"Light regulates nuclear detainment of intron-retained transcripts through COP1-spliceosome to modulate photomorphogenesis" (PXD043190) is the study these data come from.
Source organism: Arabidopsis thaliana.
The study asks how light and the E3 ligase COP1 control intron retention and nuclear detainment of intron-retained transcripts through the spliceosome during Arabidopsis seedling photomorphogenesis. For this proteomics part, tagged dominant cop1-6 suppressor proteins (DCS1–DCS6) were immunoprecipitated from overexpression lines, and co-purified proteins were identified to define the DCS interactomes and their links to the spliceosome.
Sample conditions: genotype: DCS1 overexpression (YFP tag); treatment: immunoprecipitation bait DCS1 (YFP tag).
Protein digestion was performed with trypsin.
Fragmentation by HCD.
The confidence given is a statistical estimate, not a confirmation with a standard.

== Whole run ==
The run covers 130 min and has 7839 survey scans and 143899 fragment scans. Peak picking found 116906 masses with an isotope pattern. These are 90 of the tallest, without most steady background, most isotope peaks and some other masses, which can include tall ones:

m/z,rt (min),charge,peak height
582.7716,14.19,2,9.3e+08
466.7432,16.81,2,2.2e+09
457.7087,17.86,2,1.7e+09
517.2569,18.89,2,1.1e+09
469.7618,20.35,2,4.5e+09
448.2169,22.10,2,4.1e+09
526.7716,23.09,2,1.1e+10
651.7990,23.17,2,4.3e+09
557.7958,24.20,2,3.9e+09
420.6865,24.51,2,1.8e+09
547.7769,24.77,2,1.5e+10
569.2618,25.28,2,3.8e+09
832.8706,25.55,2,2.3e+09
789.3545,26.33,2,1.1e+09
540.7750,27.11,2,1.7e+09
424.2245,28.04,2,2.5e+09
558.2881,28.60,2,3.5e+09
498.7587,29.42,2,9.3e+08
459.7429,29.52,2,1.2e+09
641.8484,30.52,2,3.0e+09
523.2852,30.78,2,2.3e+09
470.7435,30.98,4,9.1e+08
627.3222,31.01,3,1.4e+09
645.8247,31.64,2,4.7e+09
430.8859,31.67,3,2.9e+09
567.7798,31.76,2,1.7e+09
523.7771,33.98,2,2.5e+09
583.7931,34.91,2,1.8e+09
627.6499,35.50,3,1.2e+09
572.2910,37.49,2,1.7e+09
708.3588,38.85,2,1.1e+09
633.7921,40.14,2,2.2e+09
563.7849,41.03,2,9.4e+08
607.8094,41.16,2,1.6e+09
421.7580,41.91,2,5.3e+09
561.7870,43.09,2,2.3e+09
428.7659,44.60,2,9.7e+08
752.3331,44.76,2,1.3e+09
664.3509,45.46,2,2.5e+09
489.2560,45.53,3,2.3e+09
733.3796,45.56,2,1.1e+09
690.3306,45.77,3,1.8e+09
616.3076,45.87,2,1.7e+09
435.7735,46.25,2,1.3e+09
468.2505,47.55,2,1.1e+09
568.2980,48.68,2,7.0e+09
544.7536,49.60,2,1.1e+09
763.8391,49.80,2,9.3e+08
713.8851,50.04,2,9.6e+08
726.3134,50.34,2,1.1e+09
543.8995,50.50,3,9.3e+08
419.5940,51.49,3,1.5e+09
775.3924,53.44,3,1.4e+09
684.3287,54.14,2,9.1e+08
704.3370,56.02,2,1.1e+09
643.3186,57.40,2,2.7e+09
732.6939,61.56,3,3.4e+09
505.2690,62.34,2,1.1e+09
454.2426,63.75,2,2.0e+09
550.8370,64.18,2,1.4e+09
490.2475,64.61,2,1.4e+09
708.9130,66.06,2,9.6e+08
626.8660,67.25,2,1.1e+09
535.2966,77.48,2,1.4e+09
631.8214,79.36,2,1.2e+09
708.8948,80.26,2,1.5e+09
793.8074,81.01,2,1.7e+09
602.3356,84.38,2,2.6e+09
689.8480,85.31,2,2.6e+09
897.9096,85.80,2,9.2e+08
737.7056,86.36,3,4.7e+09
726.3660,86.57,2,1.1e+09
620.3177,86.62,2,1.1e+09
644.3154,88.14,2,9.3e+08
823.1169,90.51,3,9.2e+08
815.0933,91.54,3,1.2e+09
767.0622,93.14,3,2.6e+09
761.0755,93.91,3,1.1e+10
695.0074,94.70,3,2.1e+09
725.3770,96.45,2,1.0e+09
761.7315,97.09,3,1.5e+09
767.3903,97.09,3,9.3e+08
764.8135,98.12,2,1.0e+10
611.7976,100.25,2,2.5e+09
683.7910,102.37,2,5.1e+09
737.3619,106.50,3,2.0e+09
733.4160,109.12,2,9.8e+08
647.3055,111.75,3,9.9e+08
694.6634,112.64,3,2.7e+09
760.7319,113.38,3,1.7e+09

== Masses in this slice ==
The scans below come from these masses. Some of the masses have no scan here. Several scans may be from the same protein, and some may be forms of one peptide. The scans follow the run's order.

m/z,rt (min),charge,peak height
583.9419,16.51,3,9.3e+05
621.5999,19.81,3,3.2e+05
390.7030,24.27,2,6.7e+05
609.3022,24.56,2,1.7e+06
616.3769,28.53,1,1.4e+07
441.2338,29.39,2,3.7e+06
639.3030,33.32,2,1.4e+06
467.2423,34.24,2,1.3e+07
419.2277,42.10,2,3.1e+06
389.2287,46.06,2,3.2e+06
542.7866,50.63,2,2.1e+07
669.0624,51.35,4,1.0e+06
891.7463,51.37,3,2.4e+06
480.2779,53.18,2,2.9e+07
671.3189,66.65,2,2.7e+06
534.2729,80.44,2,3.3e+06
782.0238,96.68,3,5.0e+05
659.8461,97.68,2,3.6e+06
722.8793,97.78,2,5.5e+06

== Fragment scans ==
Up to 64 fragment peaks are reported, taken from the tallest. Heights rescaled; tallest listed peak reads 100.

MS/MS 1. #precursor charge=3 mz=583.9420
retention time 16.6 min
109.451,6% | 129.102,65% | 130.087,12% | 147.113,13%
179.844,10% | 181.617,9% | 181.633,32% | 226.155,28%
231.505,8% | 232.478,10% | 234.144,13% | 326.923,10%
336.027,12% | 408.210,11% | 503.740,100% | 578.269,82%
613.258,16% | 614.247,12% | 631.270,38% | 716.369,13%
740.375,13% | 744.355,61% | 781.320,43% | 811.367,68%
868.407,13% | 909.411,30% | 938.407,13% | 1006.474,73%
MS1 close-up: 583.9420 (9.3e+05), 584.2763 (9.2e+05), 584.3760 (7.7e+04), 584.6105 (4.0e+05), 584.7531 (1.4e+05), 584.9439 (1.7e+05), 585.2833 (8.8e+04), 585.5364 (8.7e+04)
Sequences that fit: {"KGDGDASLPKEDESSSK": 0.99}
Identified fragments:
- 129.102: y1-H2O
- 130.087: y1-NH3
- 147.113: y1
- 226.155: int PK
- 234.144: y2
- 408.210: y4
- 503.740: y9 2+
- 578.269: prec-NH3 3+
- 613.258: b7-H2O
- 614.247: b7-NH3
- 631.270: b7
- 744.355: b8
- 781.320: y7
- 811.367: y16 2+
- 909.411: y8
- 1006.474: y9

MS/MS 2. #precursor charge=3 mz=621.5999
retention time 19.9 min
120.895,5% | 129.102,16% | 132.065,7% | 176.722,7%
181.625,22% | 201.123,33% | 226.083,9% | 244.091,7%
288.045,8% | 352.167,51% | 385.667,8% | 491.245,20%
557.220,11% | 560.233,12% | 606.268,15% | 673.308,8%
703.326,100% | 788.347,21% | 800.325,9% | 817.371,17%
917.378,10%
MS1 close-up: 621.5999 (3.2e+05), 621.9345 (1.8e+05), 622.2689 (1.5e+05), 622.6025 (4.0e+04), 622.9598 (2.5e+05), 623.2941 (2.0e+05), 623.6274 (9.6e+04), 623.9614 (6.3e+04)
Sequences that fit: {"DLKDNSDEENPDTNEK": 0.90}
Identified fragments:
- 129.102: y1-H2O
- 201.123: a2
- 226.083: int EN-H2O
- 244.091: int EN
- 352.167: y6 2+
- 385.667: b7-H2O 2+
- 491.245: y4
- 557.220: int PDTNE
- 606.268: y5
- 673.308: b6
- 703.326: y6
- 788.347: b7
- 817.371: y7
- 917.378: b8

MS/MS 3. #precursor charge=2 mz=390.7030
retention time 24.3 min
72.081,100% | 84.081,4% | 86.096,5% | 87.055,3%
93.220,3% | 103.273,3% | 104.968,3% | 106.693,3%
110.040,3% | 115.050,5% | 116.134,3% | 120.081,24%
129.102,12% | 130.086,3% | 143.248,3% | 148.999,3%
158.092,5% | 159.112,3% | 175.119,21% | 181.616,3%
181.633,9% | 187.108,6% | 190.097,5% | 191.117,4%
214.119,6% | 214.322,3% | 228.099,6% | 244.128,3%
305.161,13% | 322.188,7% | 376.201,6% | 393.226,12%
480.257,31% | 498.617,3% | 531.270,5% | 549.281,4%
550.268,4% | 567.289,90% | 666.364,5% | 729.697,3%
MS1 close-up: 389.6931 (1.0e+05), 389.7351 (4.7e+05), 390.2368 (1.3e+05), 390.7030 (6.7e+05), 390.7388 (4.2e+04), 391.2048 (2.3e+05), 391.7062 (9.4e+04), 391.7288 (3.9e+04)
Sequences that fit: {"GGVSSAFR": 0.99}
Identified fragments:
- 72.081: immonium V
- 87.055: a2
- 115.050: b2
- 120.081: immonium F
- 158.092: y1-NH3
- 159.112: int VS-CO
- 175.119: y1
- 187.108: int VS
- 214.119: b3
- 244.128: int GVS
- 305.161: y2-NH3
- 322.188: y2
- 376.201: y3-NH3
- 393.226: y3
- 480.257: y4
- 549.281: y5-H2O
- 550.268: y5-NH3
- 567.289: y5
- 666.364: y6

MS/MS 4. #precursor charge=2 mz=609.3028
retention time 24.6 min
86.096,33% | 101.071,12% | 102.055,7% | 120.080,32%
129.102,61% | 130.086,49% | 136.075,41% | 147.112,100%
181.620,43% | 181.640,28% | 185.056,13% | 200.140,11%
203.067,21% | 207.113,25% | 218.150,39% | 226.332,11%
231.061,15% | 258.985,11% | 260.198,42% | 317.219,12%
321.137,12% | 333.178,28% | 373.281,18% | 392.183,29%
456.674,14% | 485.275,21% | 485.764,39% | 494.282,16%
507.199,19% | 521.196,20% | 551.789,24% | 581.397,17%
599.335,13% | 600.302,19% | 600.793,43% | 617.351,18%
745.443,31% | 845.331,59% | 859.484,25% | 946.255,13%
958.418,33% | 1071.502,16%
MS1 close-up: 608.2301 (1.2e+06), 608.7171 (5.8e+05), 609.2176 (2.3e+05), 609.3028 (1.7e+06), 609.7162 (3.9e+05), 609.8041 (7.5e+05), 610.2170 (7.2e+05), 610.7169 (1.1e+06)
Sequences that fit: {"DDQNKEDILK": 0.99}
Identified fragments:
- 86.096: immonium L/I
- 101.071: immonium Q
- 102.055: immonium E
- 129.102: y1-H2O
- 130.086: y1-NH3
- 147.112: y1
- 203.067: a2
- 231.061: b2
- 260.198: y2
- 373.281: y3
- 485.275: y8-H2O 2+
- 485.764: y8-NH3 2+
- 494.282: y8 2+
- 551.789: y9 2+
- 599.335: y5-H2O
- 600.302: prec-H2O 2+
- 600.793: prec-NH3 2+
- 617.351: y5
- 745.443: y6
- 845.331: b7
- 859.484: y7
- 958.418: b8
- 1071.502: b9

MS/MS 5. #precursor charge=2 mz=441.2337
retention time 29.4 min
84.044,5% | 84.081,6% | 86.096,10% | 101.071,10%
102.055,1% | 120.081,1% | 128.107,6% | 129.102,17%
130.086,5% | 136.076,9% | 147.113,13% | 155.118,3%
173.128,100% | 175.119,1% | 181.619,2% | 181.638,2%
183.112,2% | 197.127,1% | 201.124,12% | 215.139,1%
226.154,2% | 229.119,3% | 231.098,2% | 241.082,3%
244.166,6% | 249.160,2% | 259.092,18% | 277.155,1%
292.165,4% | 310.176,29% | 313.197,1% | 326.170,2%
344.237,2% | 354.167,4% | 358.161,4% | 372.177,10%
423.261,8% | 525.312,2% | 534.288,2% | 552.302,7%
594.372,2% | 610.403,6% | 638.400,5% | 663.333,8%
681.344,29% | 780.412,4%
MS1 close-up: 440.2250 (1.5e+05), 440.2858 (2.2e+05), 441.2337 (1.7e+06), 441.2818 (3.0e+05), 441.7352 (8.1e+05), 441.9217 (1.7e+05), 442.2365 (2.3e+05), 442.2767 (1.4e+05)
Sequences that fit: {"TVEEIYK": 0.99}
Identified fragments:
- 84.044: immonium E-H2O
- 84.081: immonium K-NH3
- 86.096: immonium L/I
- 102.055: immonium E
- 129.102: y1-H2O
- 130.086: y1-NH3
- 136.076: immonium Y
- 147.113: y1
- 173.128: a2
- 183.112: b2-H2O
- 201.124: b2
- 229.119: int VE
- 231.098: int EE-CO
- 241.082: int EE-H2O
- 249.160: int IY-CO
- 259.092: int EE
- 277.155: int IY
- 292.165: y2-H2O
- 310.176: y2
- 354.167: int EEI-H2O
- 358.161: int VEE
- 372.177: int EEI
- 423.261: y3
- 534.288: y4-H2O
- 552.302: y4
- 663.333: y5-H2O
- 681.344: y5
- 780.412: y6

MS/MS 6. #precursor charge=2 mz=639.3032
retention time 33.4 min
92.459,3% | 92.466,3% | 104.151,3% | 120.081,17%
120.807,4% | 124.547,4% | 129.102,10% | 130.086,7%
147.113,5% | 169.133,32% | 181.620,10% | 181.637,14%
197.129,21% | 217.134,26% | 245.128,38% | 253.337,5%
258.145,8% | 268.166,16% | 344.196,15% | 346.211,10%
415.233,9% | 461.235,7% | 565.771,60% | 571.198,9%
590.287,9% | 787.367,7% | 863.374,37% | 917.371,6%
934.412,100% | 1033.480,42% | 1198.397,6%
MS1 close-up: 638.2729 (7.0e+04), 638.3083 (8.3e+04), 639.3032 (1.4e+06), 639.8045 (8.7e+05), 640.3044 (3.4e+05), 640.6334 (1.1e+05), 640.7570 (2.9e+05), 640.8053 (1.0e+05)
Sequences that fit: {"FPVAGSEEDAQK": 0.99}
Identified fragments:
- 120.081: immonium F
- 129.102: y1-H2O
- 130.086: y1-NH3
- 147.113: y1
- 169.133: int PV-CO
- 197.129: int PV
- 217.134: a2
- 245.128: b2
- 258.145: y2-NH3
- 268.166: int PVA
- 344.196: b3
- 346.211: y3
- 415.233: b4
- 461.235: y4
- 565.771: y11 2+
- 863.374: y8
- 934.412: y9
- 1033.480: y10

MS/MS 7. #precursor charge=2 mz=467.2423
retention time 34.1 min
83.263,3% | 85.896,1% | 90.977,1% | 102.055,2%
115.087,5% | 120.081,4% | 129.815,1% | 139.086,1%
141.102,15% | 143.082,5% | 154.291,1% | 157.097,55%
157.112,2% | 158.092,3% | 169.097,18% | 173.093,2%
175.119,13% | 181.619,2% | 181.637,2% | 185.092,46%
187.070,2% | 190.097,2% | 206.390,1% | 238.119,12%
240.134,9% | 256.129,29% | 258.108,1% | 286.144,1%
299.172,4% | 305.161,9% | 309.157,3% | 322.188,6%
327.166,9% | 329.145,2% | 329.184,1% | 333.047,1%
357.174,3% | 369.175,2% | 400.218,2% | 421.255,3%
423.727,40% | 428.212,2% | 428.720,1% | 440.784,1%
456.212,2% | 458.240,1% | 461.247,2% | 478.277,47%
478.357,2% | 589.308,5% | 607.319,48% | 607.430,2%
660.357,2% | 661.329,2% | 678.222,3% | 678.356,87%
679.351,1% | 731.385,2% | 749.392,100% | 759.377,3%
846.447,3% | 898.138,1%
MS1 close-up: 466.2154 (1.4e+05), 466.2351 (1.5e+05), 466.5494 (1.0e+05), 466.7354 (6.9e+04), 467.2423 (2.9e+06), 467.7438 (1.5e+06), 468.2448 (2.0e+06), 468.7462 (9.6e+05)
Sequences that fit: {"SPAAEGVFR": 0.99}
Identified fragments:
- 102.055: immonium E
- 115.087: int AA-CO
- 120.081: immonium F
- 141.102: int PA-CO
- 143.082: int AA
- 157.097: a2
- 158.092: y1-NH3
- 169.097: int PA
- 175.119: y1
- 185.092: b2
- 187.070: int EG
- 238.119: b3-H2O
- 240.134: int PAA
- 256.129: b3
- 258.108: int AEG
- 299.172: a4
- 305.161: y2-NH3
- 309.157: b4-H2O
- 322.188: y2
- 327.166: b4
- 329.145: int AAEG
- 357.174: int AEGV
- 369.175: int PAAE
- 421.255: y3
- 423.727: y8 2+
- 428.212: a5
- 456.212: b5
- 458.240: prec-H2O 2+
- 461.247: y4-NH3
- 478.277: y4
- 589.308: y5-H2O
- 607.319: y5
- 661.329: y6-NH3
- 678.356: y6
- 731.385: y7-H2O
- 749.392: y7
- 846.447: y8

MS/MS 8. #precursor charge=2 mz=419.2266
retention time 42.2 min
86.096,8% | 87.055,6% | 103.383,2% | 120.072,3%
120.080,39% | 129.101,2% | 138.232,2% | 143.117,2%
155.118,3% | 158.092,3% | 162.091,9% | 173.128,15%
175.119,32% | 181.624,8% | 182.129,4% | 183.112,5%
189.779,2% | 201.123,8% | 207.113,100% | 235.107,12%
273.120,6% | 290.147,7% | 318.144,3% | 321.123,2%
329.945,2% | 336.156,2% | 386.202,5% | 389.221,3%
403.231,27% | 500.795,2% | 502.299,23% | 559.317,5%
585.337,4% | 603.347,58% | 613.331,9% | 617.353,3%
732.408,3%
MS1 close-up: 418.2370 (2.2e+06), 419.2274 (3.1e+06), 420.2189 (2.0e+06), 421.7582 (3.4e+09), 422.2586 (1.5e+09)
Sequences that fit: {"SFTVIDR": 0.90}
Identified fragments:
- 86.096: immonium L/I
- 120.080: immonium F
- 158.092: y1-NH3
- 173.128: int TV-CO
- 175.119: y1
- 183.112: int TV-H2O
- 201.123: int TV
- 207.113: a2
- 235.107: b2
- 273.120: y2-NH3
- 290.147: y2
- 318.144: b3-H2O
- 336.156: b3
- 386.202: y3-NH3
- 403.231: y3
- 502.299: y4
- 585.337: y5-H2O
- 603.347: y5
- 732.408: y6-H2O

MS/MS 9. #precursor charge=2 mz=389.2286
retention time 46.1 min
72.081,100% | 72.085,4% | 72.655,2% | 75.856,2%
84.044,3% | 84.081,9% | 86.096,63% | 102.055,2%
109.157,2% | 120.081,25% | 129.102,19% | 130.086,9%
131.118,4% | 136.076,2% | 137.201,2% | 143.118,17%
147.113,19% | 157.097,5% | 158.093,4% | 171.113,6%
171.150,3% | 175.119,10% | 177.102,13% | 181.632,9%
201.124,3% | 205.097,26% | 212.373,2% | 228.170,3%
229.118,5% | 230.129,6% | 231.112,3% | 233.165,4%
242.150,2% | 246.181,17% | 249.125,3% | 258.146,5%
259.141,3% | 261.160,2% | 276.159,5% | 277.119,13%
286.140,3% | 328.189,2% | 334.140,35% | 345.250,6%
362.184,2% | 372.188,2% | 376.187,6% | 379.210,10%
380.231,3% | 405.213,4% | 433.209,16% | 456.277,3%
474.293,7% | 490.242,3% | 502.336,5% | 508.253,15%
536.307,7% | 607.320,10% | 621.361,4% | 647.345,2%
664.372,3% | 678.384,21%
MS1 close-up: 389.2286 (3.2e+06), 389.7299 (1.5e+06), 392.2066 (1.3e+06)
Sequences that fit: {"VGFEVVK": 0.95}
Identified fragments:
- 72.081: immonium V
- 84.044: immonium E-H2O
- 84.081: immonium K-NH3
- 102.055: immonium E
- 120.081: immonium F
- 129.102: a2
- 130.086: y1-NH3
- 147.113: y1
- 157.097: b2
- 177.102: int GF-CO
- 201.124: int EV-CO
- 205.097: int GF
- 228.170: y2-H2O
- 229.118: int EV
- 246.181: y2
- 249.125: int FE-CO
- 277.119: int FE
- 328.189: int EVV
- 334.140: int GFE
- 345.250: y3
- 376.187: int FEV
- 405.213: a4
- 433.209: b4
- 456.277: y4-H2O
- 474.293: y4
- 621.361: y5
- 678.384: y6

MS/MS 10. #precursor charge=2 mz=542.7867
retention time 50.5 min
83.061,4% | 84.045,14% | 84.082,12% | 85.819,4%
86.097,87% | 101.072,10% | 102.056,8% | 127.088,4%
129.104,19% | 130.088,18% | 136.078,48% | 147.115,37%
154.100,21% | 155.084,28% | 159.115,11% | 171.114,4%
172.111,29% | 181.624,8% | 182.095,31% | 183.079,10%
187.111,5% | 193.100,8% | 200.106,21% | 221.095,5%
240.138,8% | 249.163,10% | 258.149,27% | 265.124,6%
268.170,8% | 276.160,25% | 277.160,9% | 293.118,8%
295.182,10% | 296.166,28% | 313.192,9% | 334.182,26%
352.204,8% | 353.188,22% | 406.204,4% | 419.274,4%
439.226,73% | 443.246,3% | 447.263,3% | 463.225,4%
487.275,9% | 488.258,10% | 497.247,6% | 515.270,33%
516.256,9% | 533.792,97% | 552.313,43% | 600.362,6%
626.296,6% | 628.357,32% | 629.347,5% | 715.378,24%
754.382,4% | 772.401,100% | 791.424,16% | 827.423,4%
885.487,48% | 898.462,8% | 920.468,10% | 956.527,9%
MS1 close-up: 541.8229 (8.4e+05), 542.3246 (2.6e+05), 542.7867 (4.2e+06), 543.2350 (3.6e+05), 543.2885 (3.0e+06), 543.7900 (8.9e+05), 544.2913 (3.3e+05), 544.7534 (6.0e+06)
Sequences that fit: {"QALGYIYEK": 0.99}
Identified fragments:
- 84.045: immonium E-H2O
- 84.082: immonium K-NH3
- 86.097: immonium L/I
- 101.072: a1
- 102.056: immonium E
- 129.104: y1-H2O
- 130.088: y1-NH3
- 136.078: immonium Y
- 147.115: y1
- 171.114: int LG
- 172.111: a2
- 182.095: b2-H2O
- 183.079: b2-NH3
- 193.100: int GY-CO
- 200.106: b2
- 221.095: int GY
- 249.163: int YI-CO
- 258.149: y2-H2O
- 265.124: int YE-CO
- 276.160: y2
- 277.160: int YI
- 293.118: int YE
- 295.182: b3-H2O
- 296.166: b3-NH3
- 313.192: b3
- 334.182: int LGY
- 352.204: b4-H2O
- 353.188: b4-NH3
- 406.204: int IYE
- 439.226: y3
- 443.246: y7 2+
- 497.247: int GYIY
- 515.270: b5-H2O
- 516.256: b5-NH3
- 533.792: prec-H2O 2+
- 552.313: y4
- 628.357: b6-H2O
- 715.378: y5
- 754.382: y6-H2O
- 772.401: y6
- 791.424: b7-H2O
- 885.487: y7
- 920.468: b8-H2O
- 956.527: y8

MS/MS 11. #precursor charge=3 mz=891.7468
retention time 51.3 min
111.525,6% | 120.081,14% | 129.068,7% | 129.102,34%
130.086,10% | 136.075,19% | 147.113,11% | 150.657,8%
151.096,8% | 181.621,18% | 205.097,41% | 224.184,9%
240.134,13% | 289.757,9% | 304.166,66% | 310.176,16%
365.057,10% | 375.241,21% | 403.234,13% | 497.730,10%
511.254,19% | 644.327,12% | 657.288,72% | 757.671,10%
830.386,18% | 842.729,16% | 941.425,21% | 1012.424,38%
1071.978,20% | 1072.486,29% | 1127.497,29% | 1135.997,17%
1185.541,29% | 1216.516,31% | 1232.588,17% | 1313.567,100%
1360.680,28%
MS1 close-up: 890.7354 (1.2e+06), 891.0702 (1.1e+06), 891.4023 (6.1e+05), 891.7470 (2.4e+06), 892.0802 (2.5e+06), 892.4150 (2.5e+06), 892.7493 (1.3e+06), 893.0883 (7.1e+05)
Sequences that fit: {"FGVVQGEKEEEKPGFGGEEESNYK": 0.90}
Identified fragments:
- 120.081: immonium F
- 129.102: y1-H2O
- 130.086: y1-NH3
- 136.075: immonium Y
- 147.113: y1
- 205.097: b2
- 304.166: b3
- 310.176: y2
- 375.241: a4
- 403.234: b4
- 511.254: y4
- 657.288: y12 2+
- 842.729: y23 3+
- 1012.424: y9
- 1071.978: y19 2+
- 1072.486: y19 2+ iso1
- 1127.497: y20-NH3 2+
- 1135.997: y20 2+
- 1185.541: y21 2+
- 1216.516: y11
- 1232.588: b11
- 1313.567: y12
- 1360.680: b12

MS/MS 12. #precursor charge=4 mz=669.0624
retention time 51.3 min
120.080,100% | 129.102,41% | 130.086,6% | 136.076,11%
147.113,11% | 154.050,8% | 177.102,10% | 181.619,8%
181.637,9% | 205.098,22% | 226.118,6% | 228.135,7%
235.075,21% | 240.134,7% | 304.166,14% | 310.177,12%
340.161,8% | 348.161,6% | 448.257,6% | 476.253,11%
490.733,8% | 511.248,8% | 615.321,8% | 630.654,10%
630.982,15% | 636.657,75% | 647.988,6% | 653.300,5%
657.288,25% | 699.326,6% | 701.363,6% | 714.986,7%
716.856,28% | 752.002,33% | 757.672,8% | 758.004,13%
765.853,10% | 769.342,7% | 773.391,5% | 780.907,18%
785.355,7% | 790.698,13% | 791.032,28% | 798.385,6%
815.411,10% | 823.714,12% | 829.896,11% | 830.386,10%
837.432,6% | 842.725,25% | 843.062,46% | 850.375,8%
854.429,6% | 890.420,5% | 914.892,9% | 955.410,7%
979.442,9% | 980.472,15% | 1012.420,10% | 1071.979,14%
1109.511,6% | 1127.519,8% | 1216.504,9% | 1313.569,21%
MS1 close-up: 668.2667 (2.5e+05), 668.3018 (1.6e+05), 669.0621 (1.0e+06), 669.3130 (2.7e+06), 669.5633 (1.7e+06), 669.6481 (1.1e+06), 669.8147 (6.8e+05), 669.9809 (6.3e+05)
Same neutral mass as scan 11, at another charge and at about the same time. Shared peaks include scan 11's y2, y4, y9, y11, y12, y12 2+, y19 2+ and y23 3+.
Sequences that fit: {"FGVVQGEKEEEKPGFGGEEESNYK": 0.99}
Identified fragments:
- 120.080: immonium F
- 129.102: y1-H2O
- 130.086: y1-NH3
- 136.076: immonium Y
- 147.113: y1
- 177.102: a2
- 205.098: b2
- 228.135: int VQ
- 304.166: b3
- 310.177: y2
- 511.248: y4
- 657.288: y12 2+
- 714.986: y19 3+
- 757.672: y20 3+
- 758.004: y20 3+ iso1
- 769.342: y6
- 790.698: y21 3+
- 791.032: y21 3+ iso1
- 823.714: y22 3+
- 842.725: y23 3+
- 843.062: y23 3+ iso1
- 850.375: y15 2+
- 914.892: y16 2+
- 955.410: y8
- 1012.420: y9
- 1071.979: y19 2+
- 1216.504: y11
- 1313.569: y12

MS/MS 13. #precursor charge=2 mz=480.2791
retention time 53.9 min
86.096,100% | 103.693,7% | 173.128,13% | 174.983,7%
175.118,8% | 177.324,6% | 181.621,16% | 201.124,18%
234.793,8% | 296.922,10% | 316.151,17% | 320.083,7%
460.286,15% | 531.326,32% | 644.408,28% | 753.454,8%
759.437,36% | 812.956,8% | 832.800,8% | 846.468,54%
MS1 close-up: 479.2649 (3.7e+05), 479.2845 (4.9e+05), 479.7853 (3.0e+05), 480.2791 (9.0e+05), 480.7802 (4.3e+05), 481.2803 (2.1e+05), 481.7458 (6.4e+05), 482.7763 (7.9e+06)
Sequences that fit: {"ISDIATALR": 0.99}
Identified fragments:
- 86.096: immonium L/I
- 173.128: a2
- 175.118: y1
- 201.124: b2
- 316.151: b3
- 460.286: y4
- 531.326: y5
- 644.408: y6
- 759.437: y7
- 846.468: y8

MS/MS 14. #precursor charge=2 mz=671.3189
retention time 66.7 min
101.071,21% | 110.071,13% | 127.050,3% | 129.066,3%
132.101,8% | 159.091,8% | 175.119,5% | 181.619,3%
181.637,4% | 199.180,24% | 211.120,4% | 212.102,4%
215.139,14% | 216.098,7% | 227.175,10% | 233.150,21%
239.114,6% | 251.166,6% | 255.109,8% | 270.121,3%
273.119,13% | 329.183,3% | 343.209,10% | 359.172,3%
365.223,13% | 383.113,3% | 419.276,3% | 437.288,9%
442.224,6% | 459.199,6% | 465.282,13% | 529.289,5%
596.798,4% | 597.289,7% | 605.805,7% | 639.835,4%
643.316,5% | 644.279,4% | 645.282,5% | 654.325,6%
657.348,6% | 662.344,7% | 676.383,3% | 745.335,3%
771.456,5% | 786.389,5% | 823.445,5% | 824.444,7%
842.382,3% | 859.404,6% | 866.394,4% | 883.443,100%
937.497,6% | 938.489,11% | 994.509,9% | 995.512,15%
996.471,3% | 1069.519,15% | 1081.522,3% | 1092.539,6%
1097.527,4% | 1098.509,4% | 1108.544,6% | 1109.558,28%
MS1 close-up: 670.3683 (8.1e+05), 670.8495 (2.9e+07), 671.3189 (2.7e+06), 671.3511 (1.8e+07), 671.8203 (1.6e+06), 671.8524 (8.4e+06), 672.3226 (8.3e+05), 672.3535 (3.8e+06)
Sequences that fit: {"GSQWPEQWPAR": 0.99}
Identified fragments:
- 101.071: immonium Q
- 127.050: b2-H2O
- 159.091: immonium W
- 175.119: y1
- 255.109: b3-H2O
- 273.119: b3
- 343.209: y3
- 442.224: y7 2+
- 459.199: b4
- 529.289: y4
- 657.348: y5
- 786.389: y6
- 883.443: y7
- 1069.519: y8

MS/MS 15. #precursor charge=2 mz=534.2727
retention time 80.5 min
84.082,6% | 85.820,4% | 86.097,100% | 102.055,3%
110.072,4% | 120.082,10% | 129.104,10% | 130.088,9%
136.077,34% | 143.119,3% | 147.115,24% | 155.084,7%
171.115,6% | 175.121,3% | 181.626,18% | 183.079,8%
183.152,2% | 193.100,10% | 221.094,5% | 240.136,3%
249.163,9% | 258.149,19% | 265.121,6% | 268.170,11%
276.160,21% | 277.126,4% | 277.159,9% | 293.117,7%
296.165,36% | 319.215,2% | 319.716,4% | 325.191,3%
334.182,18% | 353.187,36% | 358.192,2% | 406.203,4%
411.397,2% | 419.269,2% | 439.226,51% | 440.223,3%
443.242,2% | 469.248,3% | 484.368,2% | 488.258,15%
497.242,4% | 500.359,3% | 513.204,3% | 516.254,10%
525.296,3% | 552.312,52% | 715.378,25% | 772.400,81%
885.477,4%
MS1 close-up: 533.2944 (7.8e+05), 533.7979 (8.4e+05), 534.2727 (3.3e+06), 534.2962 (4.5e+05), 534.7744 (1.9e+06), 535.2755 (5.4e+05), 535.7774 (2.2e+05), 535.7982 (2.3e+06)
Compared with scan 10, the neutral mass is about 17.03 Da lighter. The peaks in common include that scan's y1, y2, y3, y4, y5, y6 and y7 2+. Moved by the same mass: that scan's b2 to 183.079, b3 to 296.165.
Sequences that fit: {"[-17.0265]-QALGYIYEK": 0.99}
Identified fragments:
- 84.082: immonium K-NH3
- 86.097: immonium L/I
- 102.055: immonium E
- 129.104: y1-H2O
- 130.088: y1-NH3
- 136.077: immonium Y
- 143.119: int LG-CO
- 147.115: y1
- 155.084: a2
- 171.115: int LG
- 183.079: b2
- 193.100: int GY-CO
- 221.094: int GY
- 249.163: int YI-CO
- 258.149: y2-H2O
- 265.121: int YE-CO
- 268.170: a3
- 276.160: y2
- 277.159: int YI
- 293.117: int YE
- 296.165: b3
- 325.191: a4
- 334.182: int LGY
- 353.187: b4
- 358.192: y5 2+
- 406.203: int IYE
- 439.226: y3
- 440.223: int YIY
- 443.242: y7 2+
- 488.258: a5
- 516.254: b5
- 552.312: y4
- 715.378: y5
- 772.400: y6

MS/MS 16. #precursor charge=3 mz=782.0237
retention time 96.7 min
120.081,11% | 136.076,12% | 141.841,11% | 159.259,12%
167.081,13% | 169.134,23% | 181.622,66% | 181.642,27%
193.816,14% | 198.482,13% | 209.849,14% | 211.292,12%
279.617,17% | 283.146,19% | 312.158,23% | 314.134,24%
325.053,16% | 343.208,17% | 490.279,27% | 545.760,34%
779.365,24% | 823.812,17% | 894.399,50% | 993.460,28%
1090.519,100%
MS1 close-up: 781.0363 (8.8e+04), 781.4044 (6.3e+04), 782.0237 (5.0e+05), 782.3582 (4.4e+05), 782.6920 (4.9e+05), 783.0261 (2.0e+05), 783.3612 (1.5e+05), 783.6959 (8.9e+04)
Sequences that fit: {"YFDSVESLPSEPVDSSDFAPR": 0.90}
Identified fragments:
- 120.081: immonium F
- 136.076: immonium Y
- 283.146: a2
- 314.134: int PSE
- 343.208: y3
- 490.279: y4
- 545.760: y10 2+
- 779.365: y7
- 894.399: y8
- 993.460: y9
- 1090.519: y10

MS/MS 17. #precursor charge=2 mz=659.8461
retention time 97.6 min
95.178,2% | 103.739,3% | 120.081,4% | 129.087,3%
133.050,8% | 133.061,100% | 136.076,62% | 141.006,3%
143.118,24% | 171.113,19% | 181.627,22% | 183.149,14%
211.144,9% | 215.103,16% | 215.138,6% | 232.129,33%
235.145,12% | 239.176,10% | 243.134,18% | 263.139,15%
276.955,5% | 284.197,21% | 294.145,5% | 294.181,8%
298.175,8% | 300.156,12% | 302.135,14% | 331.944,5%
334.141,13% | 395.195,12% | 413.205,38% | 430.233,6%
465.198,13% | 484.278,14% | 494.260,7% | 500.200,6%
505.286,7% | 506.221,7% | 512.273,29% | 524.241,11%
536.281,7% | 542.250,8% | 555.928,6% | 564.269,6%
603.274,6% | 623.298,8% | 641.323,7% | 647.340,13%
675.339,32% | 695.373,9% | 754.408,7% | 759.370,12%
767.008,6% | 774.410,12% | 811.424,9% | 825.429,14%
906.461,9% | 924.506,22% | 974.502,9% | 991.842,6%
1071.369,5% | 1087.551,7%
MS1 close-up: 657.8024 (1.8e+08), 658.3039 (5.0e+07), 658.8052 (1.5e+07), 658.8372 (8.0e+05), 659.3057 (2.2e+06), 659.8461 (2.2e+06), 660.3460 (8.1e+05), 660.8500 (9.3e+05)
Sequences that fit: {"GIIEPISDVYVN": 0.99}
Identified fragments:
- 133.061: y1
- 136.076: immonium Y
- 143.118: a2
- 171.113: b2
- 183.149: int PI-CO
- 211.144: int PI
- 215.103: y2-NH3
- 215.138: int IE-CO
- 232.129: y2
- 235.145: int VY-CO
- 243.134: int IE
- 263.139: int VY
- 284.197: b3
- 298.175: int PIS
- 302.135: int SDV
- 395.195: y3
- 413.205: int PISD
- 465.198: int SDVY
- 494.260: y4
- 512.273: int PISDV
- 675.339: int PISDVY
- 825.429: b8
- 906.461: y8
- 924.506: b9
- 1087.551: b10

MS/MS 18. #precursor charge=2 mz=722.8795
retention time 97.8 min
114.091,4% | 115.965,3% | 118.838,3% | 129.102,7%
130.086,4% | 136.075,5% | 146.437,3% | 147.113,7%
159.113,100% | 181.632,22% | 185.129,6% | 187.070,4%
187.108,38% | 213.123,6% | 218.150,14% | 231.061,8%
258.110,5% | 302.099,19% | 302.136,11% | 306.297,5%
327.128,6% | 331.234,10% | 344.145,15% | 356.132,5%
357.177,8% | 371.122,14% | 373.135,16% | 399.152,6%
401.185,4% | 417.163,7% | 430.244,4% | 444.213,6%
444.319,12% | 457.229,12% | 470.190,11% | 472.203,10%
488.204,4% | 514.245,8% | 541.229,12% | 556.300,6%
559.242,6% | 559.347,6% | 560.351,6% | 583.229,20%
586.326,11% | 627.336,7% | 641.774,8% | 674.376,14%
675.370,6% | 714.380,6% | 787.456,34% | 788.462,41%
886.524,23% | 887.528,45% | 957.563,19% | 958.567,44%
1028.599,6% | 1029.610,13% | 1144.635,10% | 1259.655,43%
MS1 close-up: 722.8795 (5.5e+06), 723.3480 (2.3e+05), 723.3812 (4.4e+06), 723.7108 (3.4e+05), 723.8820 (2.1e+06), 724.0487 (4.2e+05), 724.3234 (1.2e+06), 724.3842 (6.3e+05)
Sequences that fit: {"SVDDAAVIDDLIAK": 0.99}
Identified fragments:
- 129.102: y1-H2O
- 130.086: y1-NH3
- 147.113: y1
- 159.113: a2
- 185.129: int IA
- 187.070: int DA
- 187.108: b2
- 218.150: y2
- 231.061: int DD
- 258.110: int DAA
- 302.099: int DDA
- 302.136: b3
- 331.234: y3
- 344.145: int IDD
- 357.177: int DAAV
- 373.135: int DDAA
- 399.152: b4-H2O
- 417.163: b4
- 444.319: y4
- 457.229: int IDDL
- 470.190: b5-H2O
- 488.204: b5
- 541.229: b6-H2O
- 559.242: b6
- 559.347: y5
- 674.376: y6
- 787.456: y7
- 886.524: y8
- 957.563: y9
- 1028.599: y10

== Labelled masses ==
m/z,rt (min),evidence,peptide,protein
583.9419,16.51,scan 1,KGDGDASLPKEDESSSK,At5g64030
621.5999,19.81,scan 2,DLKDNSDEENPDTNEK,At5g64030
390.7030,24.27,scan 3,GGVSSAFR,NDF5
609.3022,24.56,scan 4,DDQNKEDILK,ADP-ribosyl cyclase/cyclic ADP-ribose hydrolase (B7U881)
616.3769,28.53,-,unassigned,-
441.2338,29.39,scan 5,TVEEIYK,GGAT2
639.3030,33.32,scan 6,FPVAGSEEDAQK,UBA1
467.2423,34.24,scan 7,SPAAEGVFR,ADP-ribosyl cyclase/cyclic ADP-ribose hydrolase (B7U881)
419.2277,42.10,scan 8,SFTVIDR,NDF5
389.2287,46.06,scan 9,VGFEVVK,SMT3
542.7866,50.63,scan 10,QALGYIYEK,RPL17
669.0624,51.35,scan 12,FGVVQGEKEEEKPGFGGEEESNYK,NDF5
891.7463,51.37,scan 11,FGVVQGEKEEEKPGFGGEEESNYK,NDF5
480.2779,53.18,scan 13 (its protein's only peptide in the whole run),ISDIATALR,Alpha-galactosidase (Q9LIN8) (rests on one peptide)
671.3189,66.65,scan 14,GSQWPEQWPAR,At5g64030
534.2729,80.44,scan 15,[-17.0265]-QALGYIYEK,RPL17
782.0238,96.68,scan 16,YFDSVESLPSEPVDSSDFAPR,UBA1
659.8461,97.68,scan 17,GIIEPISDVYVN,PGDH1
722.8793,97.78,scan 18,SVDDAAVIDDLIAK,UBA1

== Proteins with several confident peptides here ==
- Scans 1, 2 and 14: 3 peptides of Probable methyltransferase PMT26 (At5g64030, Q8L7V3). These scans cover residues 89-105, 156-171 and 617-627 of its 829 residues.
- Scans 3, 8, 11 and 12: 3 peptides of Protein NDH-DEPENDENT CYCLIC ELECTRON FLOW 5 (NDF5, Q9C503). These scans cover residues 135-142, 245-268 and 284-290 of its 354 residues.
- Scans 4 and 7: 2 peptides of ADP-ribosyl cyclase/cyclic ADP-ribose hydrolase (B7U881). These scans cover residues 28-36 and 101-110 of its 1093 residues.
- Scans 6, 16 and 18: 3 peptides of Ubiquitin-activating enzyme E1 1 (UBA1, P93028). These scans cover residues 373-384, 451-471 and 848-861 of its 1080 residues.